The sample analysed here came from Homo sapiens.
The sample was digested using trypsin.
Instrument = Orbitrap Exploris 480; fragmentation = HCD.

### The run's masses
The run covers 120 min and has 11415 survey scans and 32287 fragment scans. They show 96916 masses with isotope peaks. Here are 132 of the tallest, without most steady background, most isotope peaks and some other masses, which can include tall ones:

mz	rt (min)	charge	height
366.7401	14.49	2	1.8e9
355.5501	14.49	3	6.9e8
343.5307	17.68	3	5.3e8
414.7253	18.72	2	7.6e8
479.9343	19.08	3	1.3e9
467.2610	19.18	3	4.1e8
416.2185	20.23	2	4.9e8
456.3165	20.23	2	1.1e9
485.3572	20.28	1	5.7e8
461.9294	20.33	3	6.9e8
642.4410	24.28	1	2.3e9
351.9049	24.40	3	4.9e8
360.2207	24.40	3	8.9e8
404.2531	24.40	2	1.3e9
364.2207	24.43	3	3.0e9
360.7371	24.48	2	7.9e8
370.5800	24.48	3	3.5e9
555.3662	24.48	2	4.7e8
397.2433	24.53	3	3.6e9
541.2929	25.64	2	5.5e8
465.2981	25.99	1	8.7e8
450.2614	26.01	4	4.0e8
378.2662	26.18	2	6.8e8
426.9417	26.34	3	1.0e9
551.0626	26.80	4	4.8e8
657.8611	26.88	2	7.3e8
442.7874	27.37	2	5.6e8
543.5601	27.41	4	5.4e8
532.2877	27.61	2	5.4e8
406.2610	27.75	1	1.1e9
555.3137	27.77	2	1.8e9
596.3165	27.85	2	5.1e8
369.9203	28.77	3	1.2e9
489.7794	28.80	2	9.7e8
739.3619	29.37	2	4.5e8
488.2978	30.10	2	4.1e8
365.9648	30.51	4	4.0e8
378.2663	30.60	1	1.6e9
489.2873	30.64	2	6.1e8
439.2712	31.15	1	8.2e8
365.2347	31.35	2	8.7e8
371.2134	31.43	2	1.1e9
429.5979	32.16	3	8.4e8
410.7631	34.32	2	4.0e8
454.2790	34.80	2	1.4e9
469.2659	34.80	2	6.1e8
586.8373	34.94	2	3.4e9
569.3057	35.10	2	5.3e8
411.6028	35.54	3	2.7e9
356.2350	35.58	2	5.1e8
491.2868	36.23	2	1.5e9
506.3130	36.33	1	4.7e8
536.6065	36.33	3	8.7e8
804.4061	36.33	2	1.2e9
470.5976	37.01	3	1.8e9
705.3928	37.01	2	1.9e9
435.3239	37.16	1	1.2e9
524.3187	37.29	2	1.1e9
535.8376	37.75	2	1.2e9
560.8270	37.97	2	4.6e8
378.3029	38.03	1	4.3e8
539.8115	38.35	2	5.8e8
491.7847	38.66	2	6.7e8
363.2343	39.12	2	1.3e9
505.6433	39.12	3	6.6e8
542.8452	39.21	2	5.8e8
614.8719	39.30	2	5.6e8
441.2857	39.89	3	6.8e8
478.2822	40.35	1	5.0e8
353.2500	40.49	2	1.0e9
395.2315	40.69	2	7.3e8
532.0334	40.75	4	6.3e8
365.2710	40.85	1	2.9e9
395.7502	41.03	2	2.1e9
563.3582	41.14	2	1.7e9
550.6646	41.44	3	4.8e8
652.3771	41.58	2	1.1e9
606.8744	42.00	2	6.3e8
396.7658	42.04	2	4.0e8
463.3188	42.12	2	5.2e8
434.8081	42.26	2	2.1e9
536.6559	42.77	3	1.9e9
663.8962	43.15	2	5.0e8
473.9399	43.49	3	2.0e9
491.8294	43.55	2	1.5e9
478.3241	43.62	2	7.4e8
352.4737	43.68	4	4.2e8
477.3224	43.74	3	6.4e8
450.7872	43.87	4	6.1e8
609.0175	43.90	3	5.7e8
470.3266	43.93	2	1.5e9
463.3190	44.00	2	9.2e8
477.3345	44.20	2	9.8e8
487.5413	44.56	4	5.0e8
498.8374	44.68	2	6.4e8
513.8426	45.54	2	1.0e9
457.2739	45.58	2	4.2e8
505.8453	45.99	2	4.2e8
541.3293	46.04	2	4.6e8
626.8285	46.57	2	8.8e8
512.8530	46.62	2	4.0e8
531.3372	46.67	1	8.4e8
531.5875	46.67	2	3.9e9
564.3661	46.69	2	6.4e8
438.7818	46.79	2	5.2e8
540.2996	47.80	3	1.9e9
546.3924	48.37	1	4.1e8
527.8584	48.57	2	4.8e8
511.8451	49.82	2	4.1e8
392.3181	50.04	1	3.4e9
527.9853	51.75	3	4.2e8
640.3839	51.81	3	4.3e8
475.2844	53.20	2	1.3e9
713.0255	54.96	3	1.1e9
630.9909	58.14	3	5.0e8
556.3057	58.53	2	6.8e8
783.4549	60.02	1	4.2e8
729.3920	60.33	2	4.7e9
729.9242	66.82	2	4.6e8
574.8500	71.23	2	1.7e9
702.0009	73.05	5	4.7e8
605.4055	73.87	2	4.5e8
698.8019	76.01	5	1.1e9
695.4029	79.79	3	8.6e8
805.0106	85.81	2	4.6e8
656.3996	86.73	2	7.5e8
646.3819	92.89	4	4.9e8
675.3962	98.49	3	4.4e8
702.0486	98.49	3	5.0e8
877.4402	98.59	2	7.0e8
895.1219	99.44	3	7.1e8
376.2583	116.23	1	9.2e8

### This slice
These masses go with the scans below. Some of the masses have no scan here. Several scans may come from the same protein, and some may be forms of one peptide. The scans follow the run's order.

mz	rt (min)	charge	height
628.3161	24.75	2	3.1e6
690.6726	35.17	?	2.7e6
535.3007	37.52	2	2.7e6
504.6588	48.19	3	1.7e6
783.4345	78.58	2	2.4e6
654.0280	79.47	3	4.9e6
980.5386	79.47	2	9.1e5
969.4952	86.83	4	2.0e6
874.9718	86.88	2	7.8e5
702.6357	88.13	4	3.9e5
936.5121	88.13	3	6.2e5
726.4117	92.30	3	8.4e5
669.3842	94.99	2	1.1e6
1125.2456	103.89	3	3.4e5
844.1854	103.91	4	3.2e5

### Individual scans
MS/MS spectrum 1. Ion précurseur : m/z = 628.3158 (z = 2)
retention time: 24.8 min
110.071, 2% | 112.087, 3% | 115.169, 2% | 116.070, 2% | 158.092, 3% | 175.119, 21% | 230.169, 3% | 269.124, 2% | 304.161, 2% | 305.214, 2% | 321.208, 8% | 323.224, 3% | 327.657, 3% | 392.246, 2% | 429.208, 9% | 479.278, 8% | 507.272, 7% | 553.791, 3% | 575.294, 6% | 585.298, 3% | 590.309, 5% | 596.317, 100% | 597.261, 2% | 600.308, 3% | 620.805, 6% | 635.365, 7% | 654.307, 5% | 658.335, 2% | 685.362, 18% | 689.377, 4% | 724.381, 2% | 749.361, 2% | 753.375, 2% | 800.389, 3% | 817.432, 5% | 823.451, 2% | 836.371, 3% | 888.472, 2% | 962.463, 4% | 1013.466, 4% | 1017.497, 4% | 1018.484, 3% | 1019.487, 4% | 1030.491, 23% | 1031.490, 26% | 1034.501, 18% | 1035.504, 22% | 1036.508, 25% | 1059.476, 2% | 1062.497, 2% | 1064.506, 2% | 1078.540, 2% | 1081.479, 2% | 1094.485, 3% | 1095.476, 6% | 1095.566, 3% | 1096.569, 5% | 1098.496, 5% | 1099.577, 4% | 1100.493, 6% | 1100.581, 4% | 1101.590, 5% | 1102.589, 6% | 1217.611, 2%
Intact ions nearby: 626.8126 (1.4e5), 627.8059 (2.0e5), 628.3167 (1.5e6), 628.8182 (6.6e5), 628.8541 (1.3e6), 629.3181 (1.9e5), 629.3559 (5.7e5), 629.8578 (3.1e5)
Top hit: (+304.21)-SDM(+15.99)VQAER [highly likely, 85%]
Source protein: Complement C3 (C3, P01024)
What each peak is: [(112.09, "imm R-NH3"), (158.09, "y1-NH3"), (175.12, "y1"), (304.16, "y2"), (305.21, "cleaved tag"), (392.25, "b1"), (479.28, "a2"), (507.27, "b2"), (585.30, "y5-NH3"), (590.31, "b3-CH4SO"), (596.32, "precursor-CH4SO^2"), (654.31, "b3"), (685.36, "y6-CH4SO"), (689.38, "b4-CH4SO"), (749.36, "y6"), (753.38, "b4"), (800.39, "y7-CH4SO"), (817.43, "b5-CH4SO"), (888.47, "b6-CH4SO")]

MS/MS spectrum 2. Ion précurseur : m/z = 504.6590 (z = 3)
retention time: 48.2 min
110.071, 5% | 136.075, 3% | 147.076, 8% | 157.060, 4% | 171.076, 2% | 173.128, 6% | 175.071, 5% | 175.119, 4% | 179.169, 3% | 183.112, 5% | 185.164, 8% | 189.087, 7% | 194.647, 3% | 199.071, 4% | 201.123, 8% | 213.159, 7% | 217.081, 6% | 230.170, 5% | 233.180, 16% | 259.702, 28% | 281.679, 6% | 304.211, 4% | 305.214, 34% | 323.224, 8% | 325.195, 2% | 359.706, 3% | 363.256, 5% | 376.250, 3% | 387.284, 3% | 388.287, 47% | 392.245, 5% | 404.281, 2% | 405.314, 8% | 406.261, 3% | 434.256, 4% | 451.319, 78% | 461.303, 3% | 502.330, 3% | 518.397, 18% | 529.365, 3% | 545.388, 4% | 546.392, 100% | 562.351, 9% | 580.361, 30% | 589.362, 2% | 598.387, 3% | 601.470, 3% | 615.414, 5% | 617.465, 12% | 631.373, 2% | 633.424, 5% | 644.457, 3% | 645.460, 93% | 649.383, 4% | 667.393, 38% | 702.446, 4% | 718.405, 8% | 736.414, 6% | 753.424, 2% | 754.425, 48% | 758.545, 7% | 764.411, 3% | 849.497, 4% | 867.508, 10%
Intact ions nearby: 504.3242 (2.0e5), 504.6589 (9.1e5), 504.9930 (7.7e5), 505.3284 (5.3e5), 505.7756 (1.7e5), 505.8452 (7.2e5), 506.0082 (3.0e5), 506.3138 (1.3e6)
Top hit: K(+304.21)LVLSSEK(+304.21) [more likely than not, 70%] or (+304.21)-KLVLSSEK(+304.21) [less likely, 25%]
The fragments leave the site open.
Source protein: Complement C3 (C3, P01024) (or a close relative)
What each peak is (first sequence): [(147.08, "int. SS-CO"), (157.06, "int. SS-H2O"), (173.13, "int. LS-CO"), (175.07, "int. SS"), (183.11, "int. LS-H2O"), (185.16, "int. LV-CO"), (189.09, "int. SE-CO"), (199.07, "int. SE-H2O"), (201.12, "int. LS"), (213.16, "int. LV"), (217.08, "int. SE"), (281.68, "y2-H2O^2"), (305.21, "cleaved tag"), (325.20, "y3-H2O^2"), (405.31, "a1"), (434.26, "y5^2"), (451.32, "y1"), (518.40, "a2"), (529.37, "b2-NH3"), (546.39, "b2"), (562.35, "y2-H2O"), (580.36, "y2"), (617.47, "a3"), (645.46, "b3"), (649.38, "y3-H2O"), (667.39, "y3"), (736.41, "y4-H2O"), (754.43, "y4"), (758.55, "b4"), (849.50, "y5-H2O"), (867.51, "y5")]

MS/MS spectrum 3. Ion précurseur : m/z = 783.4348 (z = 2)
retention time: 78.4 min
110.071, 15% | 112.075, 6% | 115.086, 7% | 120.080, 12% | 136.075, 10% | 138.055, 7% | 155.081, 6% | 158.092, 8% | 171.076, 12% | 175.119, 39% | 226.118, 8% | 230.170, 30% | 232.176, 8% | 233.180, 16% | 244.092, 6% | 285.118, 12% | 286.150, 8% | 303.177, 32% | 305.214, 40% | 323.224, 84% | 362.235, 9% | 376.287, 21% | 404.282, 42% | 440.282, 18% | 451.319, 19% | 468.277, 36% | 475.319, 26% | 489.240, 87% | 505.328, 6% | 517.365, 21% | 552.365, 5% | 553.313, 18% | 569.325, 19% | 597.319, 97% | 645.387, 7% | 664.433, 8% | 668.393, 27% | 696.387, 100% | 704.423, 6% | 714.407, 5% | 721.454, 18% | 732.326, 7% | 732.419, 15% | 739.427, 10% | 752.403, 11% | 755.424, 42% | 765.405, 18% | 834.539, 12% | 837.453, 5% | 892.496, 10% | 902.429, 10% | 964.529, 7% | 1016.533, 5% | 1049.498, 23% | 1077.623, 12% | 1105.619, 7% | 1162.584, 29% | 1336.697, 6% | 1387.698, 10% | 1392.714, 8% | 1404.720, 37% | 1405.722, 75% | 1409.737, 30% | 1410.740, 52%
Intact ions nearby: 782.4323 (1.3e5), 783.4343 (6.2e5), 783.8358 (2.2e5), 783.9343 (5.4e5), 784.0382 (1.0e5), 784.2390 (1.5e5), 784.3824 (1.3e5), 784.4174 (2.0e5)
Top hit: (+304.21)-VIFGIQDGEQR [almost certain, 99%]
Source protein: Complement C3 (C3, P01024)
What each peak is: [(120.08, "imm F"), (158.09, "y1-NH3"), (175.12, "y1"), (286.15, "y2-NH3"), (303.18, "y2"), (305.21, "cleaved tag"), (376.29, "a1"), (404.28, "b1"), (489.24, "y4"), (517.37, "b2"), (664.43, "b3"), (721.45, "b4"), (732.33, "y6"), (834.54, "b5"), (902.43, "y8"), (1049.50, "y9"), (1077.62, "b7"), (1162.58, "y10")]

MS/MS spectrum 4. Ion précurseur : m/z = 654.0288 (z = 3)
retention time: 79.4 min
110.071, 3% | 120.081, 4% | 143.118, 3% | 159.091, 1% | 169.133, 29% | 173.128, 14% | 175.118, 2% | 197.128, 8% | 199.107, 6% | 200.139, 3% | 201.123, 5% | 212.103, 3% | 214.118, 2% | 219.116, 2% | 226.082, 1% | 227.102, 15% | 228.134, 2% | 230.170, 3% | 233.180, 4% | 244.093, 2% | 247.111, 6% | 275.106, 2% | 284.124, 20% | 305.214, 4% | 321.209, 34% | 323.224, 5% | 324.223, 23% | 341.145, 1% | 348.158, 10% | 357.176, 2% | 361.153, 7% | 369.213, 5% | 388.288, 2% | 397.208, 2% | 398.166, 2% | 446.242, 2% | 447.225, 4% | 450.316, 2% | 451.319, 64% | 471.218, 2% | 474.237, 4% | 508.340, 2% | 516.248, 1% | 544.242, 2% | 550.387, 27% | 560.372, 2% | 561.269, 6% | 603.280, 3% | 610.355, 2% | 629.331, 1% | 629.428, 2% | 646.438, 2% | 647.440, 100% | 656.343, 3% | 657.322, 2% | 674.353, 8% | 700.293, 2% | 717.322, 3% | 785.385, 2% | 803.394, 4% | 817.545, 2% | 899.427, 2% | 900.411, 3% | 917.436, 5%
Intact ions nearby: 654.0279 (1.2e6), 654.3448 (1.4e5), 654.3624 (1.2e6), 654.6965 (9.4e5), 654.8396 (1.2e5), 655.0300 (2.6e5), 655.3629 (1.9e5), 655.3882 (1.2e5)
Top hit: TVM(+15.99)VNIENPEGIPVK(+304.21) [almost certain, 99%]
Source protein: Complement C3 (C3, P01024)
What each peak is: [(169.13, "int. PV-CO"), (173.13, "a2"), (197.13, "int. PV"), (199.11, "int. PE-CO"), (200.14, "int. NI-CO"), (201.12, "b2"), (212.10, "int. NP"), (214.12, "int. VN"), (219.12, "int. VM(+15.99)-CO"), (226.08, "int. EN-H2O"), (227.10, "int. PE"), (228.13, "int. NI"), (244.09, "int. EN"), (247.11, "int. VM(+15.99)"), (284.12, "int. PEG"), (305.21, "cleaved tag"), (324.22, "y3^2"), (341.15, "int. ENP"), (348.16, "b3"), (357.18, "int. NIE"), (361.15, "int. M(+15.99)VN"), (397.21, "int. PEGI"), (398.17, "int. NPEG"), (447.23, "b4"), (451.32, "y1"), (471.22, "int. NIEN"), (474.24, "int. M(+15.99)VNI"), (544.24, "b5-NH3"), (550.39, "y2"), (561.27, "b5"), (610.36, "b6-CH4SO"), (629.43, "y3-H2O"), (647.44, "y3"), (656.34, "b6-H2O"), (657.32, "b6-NH3"), (674.35, "b6"), (785.39, "b7-H2O"), (803.39, "b7"), (817.55, "y5"), (899.43, "b8-H2O"), (900.41, "b8-NH3"), (917.44, "b8")]

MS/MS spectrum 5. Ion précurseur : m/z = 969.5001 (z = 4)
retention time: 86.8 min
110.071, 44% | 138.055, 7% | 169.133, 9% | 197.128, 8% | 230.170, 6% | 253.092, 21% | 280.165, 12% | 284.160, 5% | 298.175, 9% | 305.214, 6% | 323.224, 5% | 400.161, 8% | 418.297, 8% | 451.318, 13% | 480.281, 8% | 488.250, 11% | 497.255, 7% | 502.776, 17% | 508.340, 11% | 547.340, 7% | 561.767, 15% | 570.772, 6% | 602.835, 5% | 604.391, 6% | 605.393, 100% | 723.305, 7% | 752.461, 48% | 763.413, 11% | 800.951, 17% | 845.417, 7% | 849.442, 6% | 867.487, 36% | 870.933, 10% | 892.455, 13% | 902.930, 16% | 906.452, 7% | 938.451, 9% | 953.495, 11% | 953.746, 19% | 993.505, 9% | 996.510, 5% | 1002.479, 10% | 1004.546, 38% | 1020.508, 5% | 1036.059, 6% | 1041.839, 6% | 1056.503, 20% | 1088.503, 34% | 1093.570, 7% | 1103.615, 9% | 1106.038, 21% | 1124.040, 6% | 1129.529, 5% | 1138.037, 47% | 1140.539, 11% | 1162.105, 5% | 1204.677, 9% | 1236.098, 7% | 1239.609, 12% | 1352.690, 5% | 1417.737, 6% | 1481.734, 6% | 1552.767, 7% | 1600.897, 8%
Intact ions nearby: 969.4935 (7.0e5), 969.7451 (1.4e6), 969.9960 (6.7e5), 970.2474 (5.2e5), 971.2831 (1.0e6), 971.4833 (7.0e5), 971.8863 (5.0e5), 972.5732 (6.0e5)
Top hit: (+304.21)-LESEETM(+15.99)VLEAHDAQGDVPVTVTVHDFPGK(+304.21) [almost certain, 99%]
Source protein: Complement C3 (C3, P01024)
What each peak is: [(110.07, "imm H"), (169.13, "int. VP-CO"), (197.13, "int. VP"), (253.09, "int. HD"), (280.17, "int. PVT-H2O"), (298.18, "int. PVT"), (305.21, "cleaved tag"), (400.16, "int. HDF"), (418.30, "b1"), (451.32, "y1"), (502.78, "y6^2"), (508.34, "y2"), (547.34, "b2"), (602.84, "y8^2"), (605.39, "y3"), (752.46, "y4"), (763.41, "b4"), (800.95, "y12^2"), (845.42, "b12^2"), (867.49, "y5"), (892.46, "b5"), (902.93, "b13^2"), (938.45, "b14^2"), (953.50, "precursor-CH4SO^4"), (953.75, "precursor-CH4SO^4 M+1"), (993.51, "b6"), (1002.48, "b15^2"), (1004.55, "y6"), (1036.06, "y17^2"), (1041.84, "b26^3"), (1088.50, "b17^2"), (1093.57, "y18^2"), (1103.62, "y7"), (1129.53, "b18-NH3^2"), (1138.04, "b18^2"), (1140.54, "b7"), (1162.11, "y19^2"), (1236.10, "b20^2"), (1239.61, "b8"), (1352.69, "b9"), (1417.74, "b10-CH4SO"), (1481.73, "b10"), (1552.77, "b11"), (1600.90, "y12")]

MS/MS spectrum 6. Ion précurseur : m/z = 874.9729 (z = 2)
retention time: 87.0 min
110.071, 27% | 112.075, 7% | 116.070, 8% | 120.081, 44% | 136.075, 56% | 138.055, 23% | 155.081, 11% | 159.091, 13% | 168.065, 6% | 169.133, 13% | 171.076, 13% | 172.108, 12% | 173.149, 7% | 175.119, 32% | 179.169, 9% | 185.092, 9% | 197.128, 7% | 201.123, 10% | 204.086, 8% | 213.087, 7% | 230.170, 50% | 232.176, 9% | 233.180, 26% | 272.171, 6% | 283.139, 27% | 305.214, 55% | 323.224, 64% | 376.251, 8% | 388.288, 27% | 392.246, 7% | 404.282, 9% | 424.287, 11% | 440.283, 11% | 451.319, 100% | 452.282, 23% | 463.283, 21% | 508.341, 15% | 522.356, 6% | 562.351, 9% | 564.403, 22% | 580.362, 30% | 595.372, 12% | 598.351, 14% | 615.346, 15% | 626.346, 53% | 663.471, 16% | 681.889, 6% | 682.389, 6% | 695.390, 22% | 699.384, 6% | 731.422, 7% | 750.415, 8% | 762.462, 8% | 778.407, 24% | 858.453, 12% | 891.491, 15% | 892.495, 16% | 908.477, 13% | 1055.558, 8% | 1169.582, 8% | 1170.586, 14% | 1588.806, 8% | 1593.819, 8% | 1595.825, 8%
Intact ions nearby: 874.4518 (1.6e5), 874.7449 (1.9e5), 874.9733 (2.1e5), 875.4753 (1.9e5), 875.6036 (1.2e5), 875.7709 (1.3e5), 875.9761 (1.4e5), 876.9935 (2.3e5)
Top hit: (+304.21)-FYYIYN(+0.98)EK(+304.21) [almost certain, 99%]
Source protein: Complement C3 (C3, P01024)
What each peak is: [(120.08, "imm F"), (136.08, "imm Y"), (305.21, "cleaved tag"), (424.29, "a1"), (451.32, "y1"), (452.28, "b1"), (562.35, "y2-H2O"), (580.36, "y2"), (615.35, "b2"), (695.39, "y3"), (750.42, "a3"), (778.41, "b3"), (858.45, "y4"), (891.49, "b4"), (892.50, "b4 M+1"), (1169.58, "b6")]

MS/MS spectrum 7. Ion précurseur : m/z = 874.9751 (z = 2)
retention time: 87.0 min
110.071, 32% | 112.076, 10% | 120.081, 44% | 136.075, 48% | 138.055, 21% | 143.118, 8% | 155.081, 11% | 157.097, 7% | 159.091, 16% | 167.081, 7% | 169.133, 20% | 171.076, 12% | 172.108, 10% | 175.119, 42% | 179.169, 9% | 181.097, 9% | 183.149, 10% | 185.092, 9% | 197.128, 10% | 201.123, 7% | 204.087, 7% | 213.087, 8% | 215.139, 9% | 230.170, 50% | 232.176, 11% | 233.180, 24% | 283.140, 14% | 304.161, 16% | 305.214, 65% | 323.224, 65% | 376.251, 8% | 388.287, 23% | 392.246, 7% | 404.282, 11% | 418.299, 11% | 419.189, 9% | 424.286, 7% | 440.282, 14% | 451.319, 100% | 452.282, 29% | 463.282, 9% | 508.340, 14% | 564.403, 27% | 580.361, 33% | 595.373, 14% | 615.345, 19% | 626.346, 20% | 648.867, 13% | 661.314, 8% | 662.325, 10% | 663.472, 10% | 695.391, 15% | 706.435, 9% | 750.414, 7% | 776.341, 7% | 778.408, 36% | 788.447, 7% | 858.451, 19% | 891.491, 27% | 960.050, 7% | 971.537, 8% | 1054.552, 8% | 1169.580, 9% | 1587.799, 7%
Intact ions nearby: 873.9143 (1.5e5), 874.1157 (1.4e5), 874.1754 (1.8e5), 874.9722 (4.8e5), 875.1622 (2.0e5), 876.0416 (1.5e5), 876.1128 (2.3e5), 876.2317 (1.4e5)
The same precursor as scan 6 and at about the same time. Shared peaks include that scan's b2, b3, b4, b6, y1, y2, y3 and y4.
Top hit: (+304.21)-FYYIYN(+0.98)EK(+304.21) [almost certain, 99%]
Source protein: Complement C3 (C3, P01024)
What each peak is: [(120.08, "imm F"), (136.08, "imm Y"), (305.21, "cleaved tag"), (424.29, "a1"), (451.32, "y1"), (452.28, "b1"), (580.36, "y2"), (615.35, "b2"), (695.39, "y3"), (750.41, "a3"), (778.41, "b3"), (858.45, "y4"), (891.49, "b4"), (971.54, "y5"), (1054.55, "b5"), (1169.58, "b6")]

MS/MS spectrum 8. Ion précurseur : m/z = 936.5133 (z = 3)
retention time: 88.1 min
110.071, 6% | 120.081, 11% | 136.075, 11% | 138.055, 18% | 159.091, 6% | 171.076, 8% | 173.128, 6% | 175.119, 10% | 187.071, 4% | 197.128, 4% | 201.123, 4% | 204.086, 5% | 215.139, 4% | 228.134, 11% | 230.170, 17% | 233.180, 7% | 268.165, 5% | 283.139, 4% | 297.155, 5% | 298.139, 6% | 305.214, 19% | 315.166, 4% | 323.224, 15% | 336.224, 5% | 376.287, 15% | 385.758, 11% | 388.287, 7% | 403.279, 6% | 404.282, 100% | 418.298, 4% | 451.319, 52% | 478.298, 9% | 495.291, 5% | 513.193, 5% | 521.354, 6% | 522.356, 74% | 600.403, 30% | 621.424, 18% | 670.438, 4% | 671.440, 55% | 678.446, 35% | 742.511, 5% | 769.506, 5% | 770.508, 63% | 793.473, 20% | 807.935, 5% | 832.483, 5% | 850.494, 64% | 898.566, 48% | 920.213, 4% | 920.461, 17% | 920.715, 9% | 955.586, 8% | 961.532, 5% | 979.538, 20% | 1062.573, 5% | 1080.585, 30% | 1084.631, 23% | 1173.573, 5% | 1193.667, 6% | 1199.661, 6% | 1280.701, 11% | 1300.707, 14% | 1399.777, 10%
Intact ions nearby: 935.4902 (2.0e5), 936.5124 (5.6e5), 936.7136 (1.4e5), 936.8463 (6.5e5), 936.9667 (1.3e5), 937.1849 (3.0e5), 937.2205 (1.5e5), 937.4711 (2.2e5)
Top hit: (+304.21)-VPVAVQGEDTVQSLTQ(+0.98)GDGVAK(+304.21) [almost certain, 99%]
Source protein: Complement C3 (C3, P01024)
What each peak is: [(173.13, "int. TV-CO"), (187.07, "int. GE"), (197.13, "int. PV"), (201.12, "int. TV"), (215.14, "int. LT"), (228.13, "int. VQ"), (268.17, "int. PVA"), (297.16, "int. VQS-H2O"), (305.21, "cleaved tag"), (315.17, "int. VQS"), (376.29, "a1"), (404.28, "b1"), (451.32, "y1"), (495.29, "int. PVAVQ"), (522.36, "y2"), (600.40, "b3"), (621.42, "y3"), (671.44, "b4"), (678.45, "y4"), (742.51, "a5"), (770.51, "b5"), (793.47, "y5"), (832.48, "y6-H2O"), (850.49, "y6"), (898.57, "b6"), (955.59, "b7"), (961.53, "y7-H2O"), (979.54, "y7"), (1062.57, "y8-H2O"), (1080.59, "y8"), (1084.63, "b8"), (1193.67, "y9"), (1199.66, "b9"), (1280.70, "y10"), (1300.71, "b10"), (1399.78, "b11")]

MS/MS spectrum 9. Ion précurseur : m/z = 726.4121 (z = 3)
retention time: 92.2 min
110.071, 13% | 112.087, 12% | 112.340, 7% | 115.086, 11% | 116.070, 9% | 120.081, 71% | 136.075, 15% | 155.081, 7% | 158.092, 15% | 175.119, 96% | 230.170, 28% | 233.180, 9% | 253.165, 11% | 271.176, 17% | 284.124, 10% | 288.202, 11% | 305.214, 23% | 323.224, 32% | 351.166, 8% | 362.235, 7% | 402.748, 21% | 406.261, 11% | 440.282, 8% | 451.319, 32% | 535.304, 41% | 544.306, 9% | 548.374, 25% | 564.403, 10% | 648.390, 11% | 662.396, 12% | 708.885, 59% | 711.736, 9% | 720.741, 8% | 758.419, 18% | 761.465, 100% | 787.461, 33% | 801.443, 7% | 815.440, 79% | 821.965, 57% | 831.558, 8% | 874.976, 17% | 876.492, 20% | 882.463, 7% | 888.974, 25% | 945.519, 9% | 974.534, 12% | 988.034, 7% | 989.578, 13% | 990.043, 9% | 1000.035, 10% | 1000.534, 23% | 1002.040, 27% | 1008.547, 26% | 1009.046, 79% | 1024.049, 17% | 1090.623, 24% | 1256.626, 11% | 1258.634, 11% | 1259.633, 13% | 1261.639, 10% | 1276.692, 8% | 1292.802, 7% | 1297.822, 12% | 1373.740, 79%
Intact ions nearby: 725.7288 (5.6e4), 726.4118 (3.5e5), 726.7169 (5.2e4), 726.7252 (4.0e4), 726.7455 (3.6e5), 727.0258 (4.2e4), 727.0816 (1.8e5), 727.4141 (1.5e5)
Top hit: (+304.21)-TELRPGETLN(+0.98)VNFLLR [almost certain, 99%]
Source protein: Complement C3 (C3, P01024)
What each peak is: [(112.09, "imm R-NH3"), (120.08, "imm F"), (155.08, "int. PG"), (158.09, "y1-NH3"), (175.12, "y1"), (271.18, "y2-NH3"), (284.12, "int. PGE"), (288.20, "y2"), (305.21, "cleaved tag"), (402.75, "b4^2"), (406.26, "b1"), (535.30, "b2"), (544.31, "b7^2"), (648.39, "b3"), (662.40, "y5"), (708.89, "b10^2"), (720.74, "precursor-NH3^3"), (758.42, "b11^2"), (761.47, "y6"), (787.46, "b4-NH3"), (815.44, "b12^2"), (821.97, "y14^2"), (876.49, "y7"), (888.97, "b13^2"), (945.52, "b14^2"), (989.58, "y8"), (1090.62, "y9"), (1276.69, "y11"), (1373.74, "y12")]

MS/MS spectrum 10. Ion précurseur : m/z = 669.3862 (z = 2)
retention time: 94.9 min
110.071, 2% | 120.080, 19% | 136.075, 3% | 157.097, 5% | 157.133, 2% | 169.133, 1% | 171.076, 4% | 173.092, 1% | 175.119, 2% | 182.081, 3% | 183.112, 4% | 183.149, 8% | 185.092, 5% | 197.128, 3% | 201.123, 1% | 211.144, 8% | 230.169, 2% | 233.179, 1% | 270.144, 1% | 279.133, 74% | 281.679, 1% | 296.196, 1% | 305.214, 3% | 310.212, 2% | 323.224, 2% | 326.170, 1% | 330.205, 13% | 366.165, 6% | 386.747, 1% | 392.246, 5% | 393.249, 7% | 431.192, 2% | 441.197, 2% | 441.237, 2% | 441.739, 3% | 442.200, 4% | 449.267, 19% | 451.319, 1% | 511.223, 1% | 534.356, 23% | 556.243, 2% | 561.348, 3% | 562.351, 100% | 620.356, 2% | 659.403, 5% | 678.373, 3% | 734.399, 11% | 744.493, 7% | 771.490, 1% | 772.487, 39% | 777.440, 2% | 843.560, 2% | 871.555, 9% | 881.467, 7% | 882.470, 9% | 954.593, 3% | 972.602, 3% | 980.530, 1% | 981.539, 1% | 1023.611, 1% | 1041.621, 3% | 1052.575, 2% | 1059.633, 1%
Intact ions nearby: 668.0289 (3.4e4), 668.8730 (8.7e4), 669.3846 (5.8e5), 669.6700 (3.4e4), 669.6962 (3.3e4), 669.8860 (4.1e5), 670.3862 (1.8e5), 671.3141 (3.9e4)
Top hit: (+304.21)-SGIPIVTSPY [almost certain, 99%]
Source protein: Complement C3 (C3, P01024)
What each peak is: [(136.08, "imm Y"), (157.10, "int. SP-CO"), (182.08, "y1"), (183.11, "int. VT-H2O"), (183.15, "int. IP-CO"), (185.09, "int. SP"), (201.12, "int. VT"), (211.14, "int. IP"), (279.13, "y2"), (305.21, "cleaved tag"), (310.21, "int. PIV"), (366.17, "y3"), (392.25, "b1"), (449.27, "b2"), (534.36, "a3"), (562.35, "b3"), (659.40, "b4"), (744.49, "a5"), (772.49, "b5"), (843.56, "a6"), (871.56, "b6"), (954.59, "b7-H2O"), (972.60, "b7"), (1041.62, "b8-H2O"), (1059.63, "b8")]

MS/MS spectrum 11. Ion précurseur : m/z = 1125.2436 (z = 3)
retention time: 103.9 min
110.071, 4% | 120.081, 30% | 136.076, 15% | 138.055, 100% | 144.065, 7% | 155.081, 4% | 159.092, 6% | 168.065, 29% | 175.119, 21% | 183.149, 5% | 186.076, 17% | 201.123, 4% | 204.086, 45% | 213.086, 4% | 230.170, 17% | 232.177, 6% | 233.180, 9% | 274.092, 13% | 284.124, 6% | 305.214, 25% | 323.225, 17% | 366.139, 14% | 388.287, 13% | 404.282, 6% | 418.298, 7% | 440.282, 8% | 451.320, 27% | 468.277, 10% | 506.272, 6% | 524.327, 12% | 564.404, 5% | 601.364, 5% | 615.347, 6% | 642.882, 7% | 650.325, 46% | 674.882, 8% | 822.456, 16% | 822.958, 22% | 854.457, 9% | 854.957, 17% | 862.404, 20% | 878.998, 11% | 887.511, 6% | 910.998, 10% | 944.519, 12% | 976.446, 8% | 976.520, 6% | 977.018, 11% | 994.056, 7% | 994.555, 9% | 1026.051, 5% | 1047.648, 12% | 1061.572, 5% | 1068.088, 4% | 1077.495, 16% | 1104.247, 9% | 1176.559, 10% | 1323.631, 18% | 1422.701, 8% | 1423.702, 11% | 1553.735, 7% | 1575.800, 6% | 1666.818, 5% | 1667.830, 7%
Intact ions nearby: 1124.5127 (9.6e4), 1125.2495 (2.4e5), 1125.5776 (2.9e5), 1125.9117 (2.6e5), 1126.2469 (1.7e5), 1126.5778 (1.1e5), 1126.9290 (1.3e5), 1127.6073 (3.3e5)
Top hit: (+304.21)-YFK(+304.21)PGM(+15.99)PFDLMVFVTNPDGSPAYR [almost certain, 99%]
Source protein: Complement C3 (C3, P01024)
What each peak is: [(120.08, "imm F"), (136.08, "imm Y"), (175.12, "y1"), (305.21, "cleaved tag"), (440.28, "a1"), (468.28, "b1"), (506.27, "y4"), (524.33, "b3^2"), (601.36, "b5^2"), (615.35, "b2"), (650.33, "y6"), (674.88, "b6^2"), (854.46, "b9^2"), (854.96, "b9^2 M+1"), (862.40, "y8"), (911.00, "b10^2"), (976.45, "y9"), (976.52, "b11^2"), (977.02, "b11^2 M+1"), (1026.05, "b12^2"), (1047.65, "b3"), (1077.50, "y10"), (1176.56, "y11"), (1323.63, "y12"), (1422.70, "y13"), (1423.70, "y13 M+1"), (1553.74, "y14"), (1666.82, "y15"), (1667.83, "y15 M+1")]

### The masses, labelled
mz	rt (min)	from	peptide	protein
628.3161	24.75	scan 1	(+304.21)-SDM(+15.99)VQAER	C3
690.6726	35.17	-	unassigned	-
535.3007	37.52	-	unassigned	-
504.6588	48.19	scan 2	K(+304.21)LVLSSEK(+304.21) (site uncertain)	C3 (or a close relative)
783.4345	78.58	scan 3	(+304.21)-VIFGIQDGEQR	C3
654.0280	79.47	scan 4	TVM(+15.99)VNIENPEGIPVK(+304.21)	C3
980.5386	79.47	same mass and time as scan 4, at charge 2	TVM(+15.99)VNIENPEGIPVK(+304.21)	C3
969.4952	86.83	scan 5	(+304.21)-LESEETM(+15.99)VLEAHDAQGDVPVTVTVHDFPGK(+304.21)	C3
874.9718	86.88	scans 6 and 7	(+304.21)-FYYIYN(+0.98)EK(+304.21)	C3
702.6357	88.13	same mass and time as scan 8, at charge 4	(+304.21)-VPVAVQGEDTVQSLTQ(+0.98)GDGVAK(+304.21)	C3
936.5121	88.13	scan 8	(+304.21)-VPVAVQGEDTVQSLTQ(+0.98)GDGVAK(+304.21)	C3
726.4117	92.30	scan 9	(+304.21)-TELRPGETLN(+0.98)VNFLLR	C3
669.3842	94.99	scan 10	(+304.21)-SGIPIVTSPY	C3
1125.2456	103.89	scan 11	(+304.21)-YFK(+304.21)PGM(+15.99)PFDLMVFVTNPDGSPAYR	C3
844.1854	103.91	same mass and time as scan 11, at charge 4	(+304.21)-YFK(+304.21)PGM(+15.99)PFDLMVFVTNPDGSPAYR	C3

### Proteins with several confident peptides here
- Scans 1, 2, 3, 4, 5, 6, 7, 8, 9, 10 and 11: 10 peptides of Complement C3 (C3, P01024). These scans cover residues 36-73, 162-176, 242-249, 271-281, 336-353, 363-408 and 463-478 of its 1663 residues. 1 of the peptides could also come from a close relative.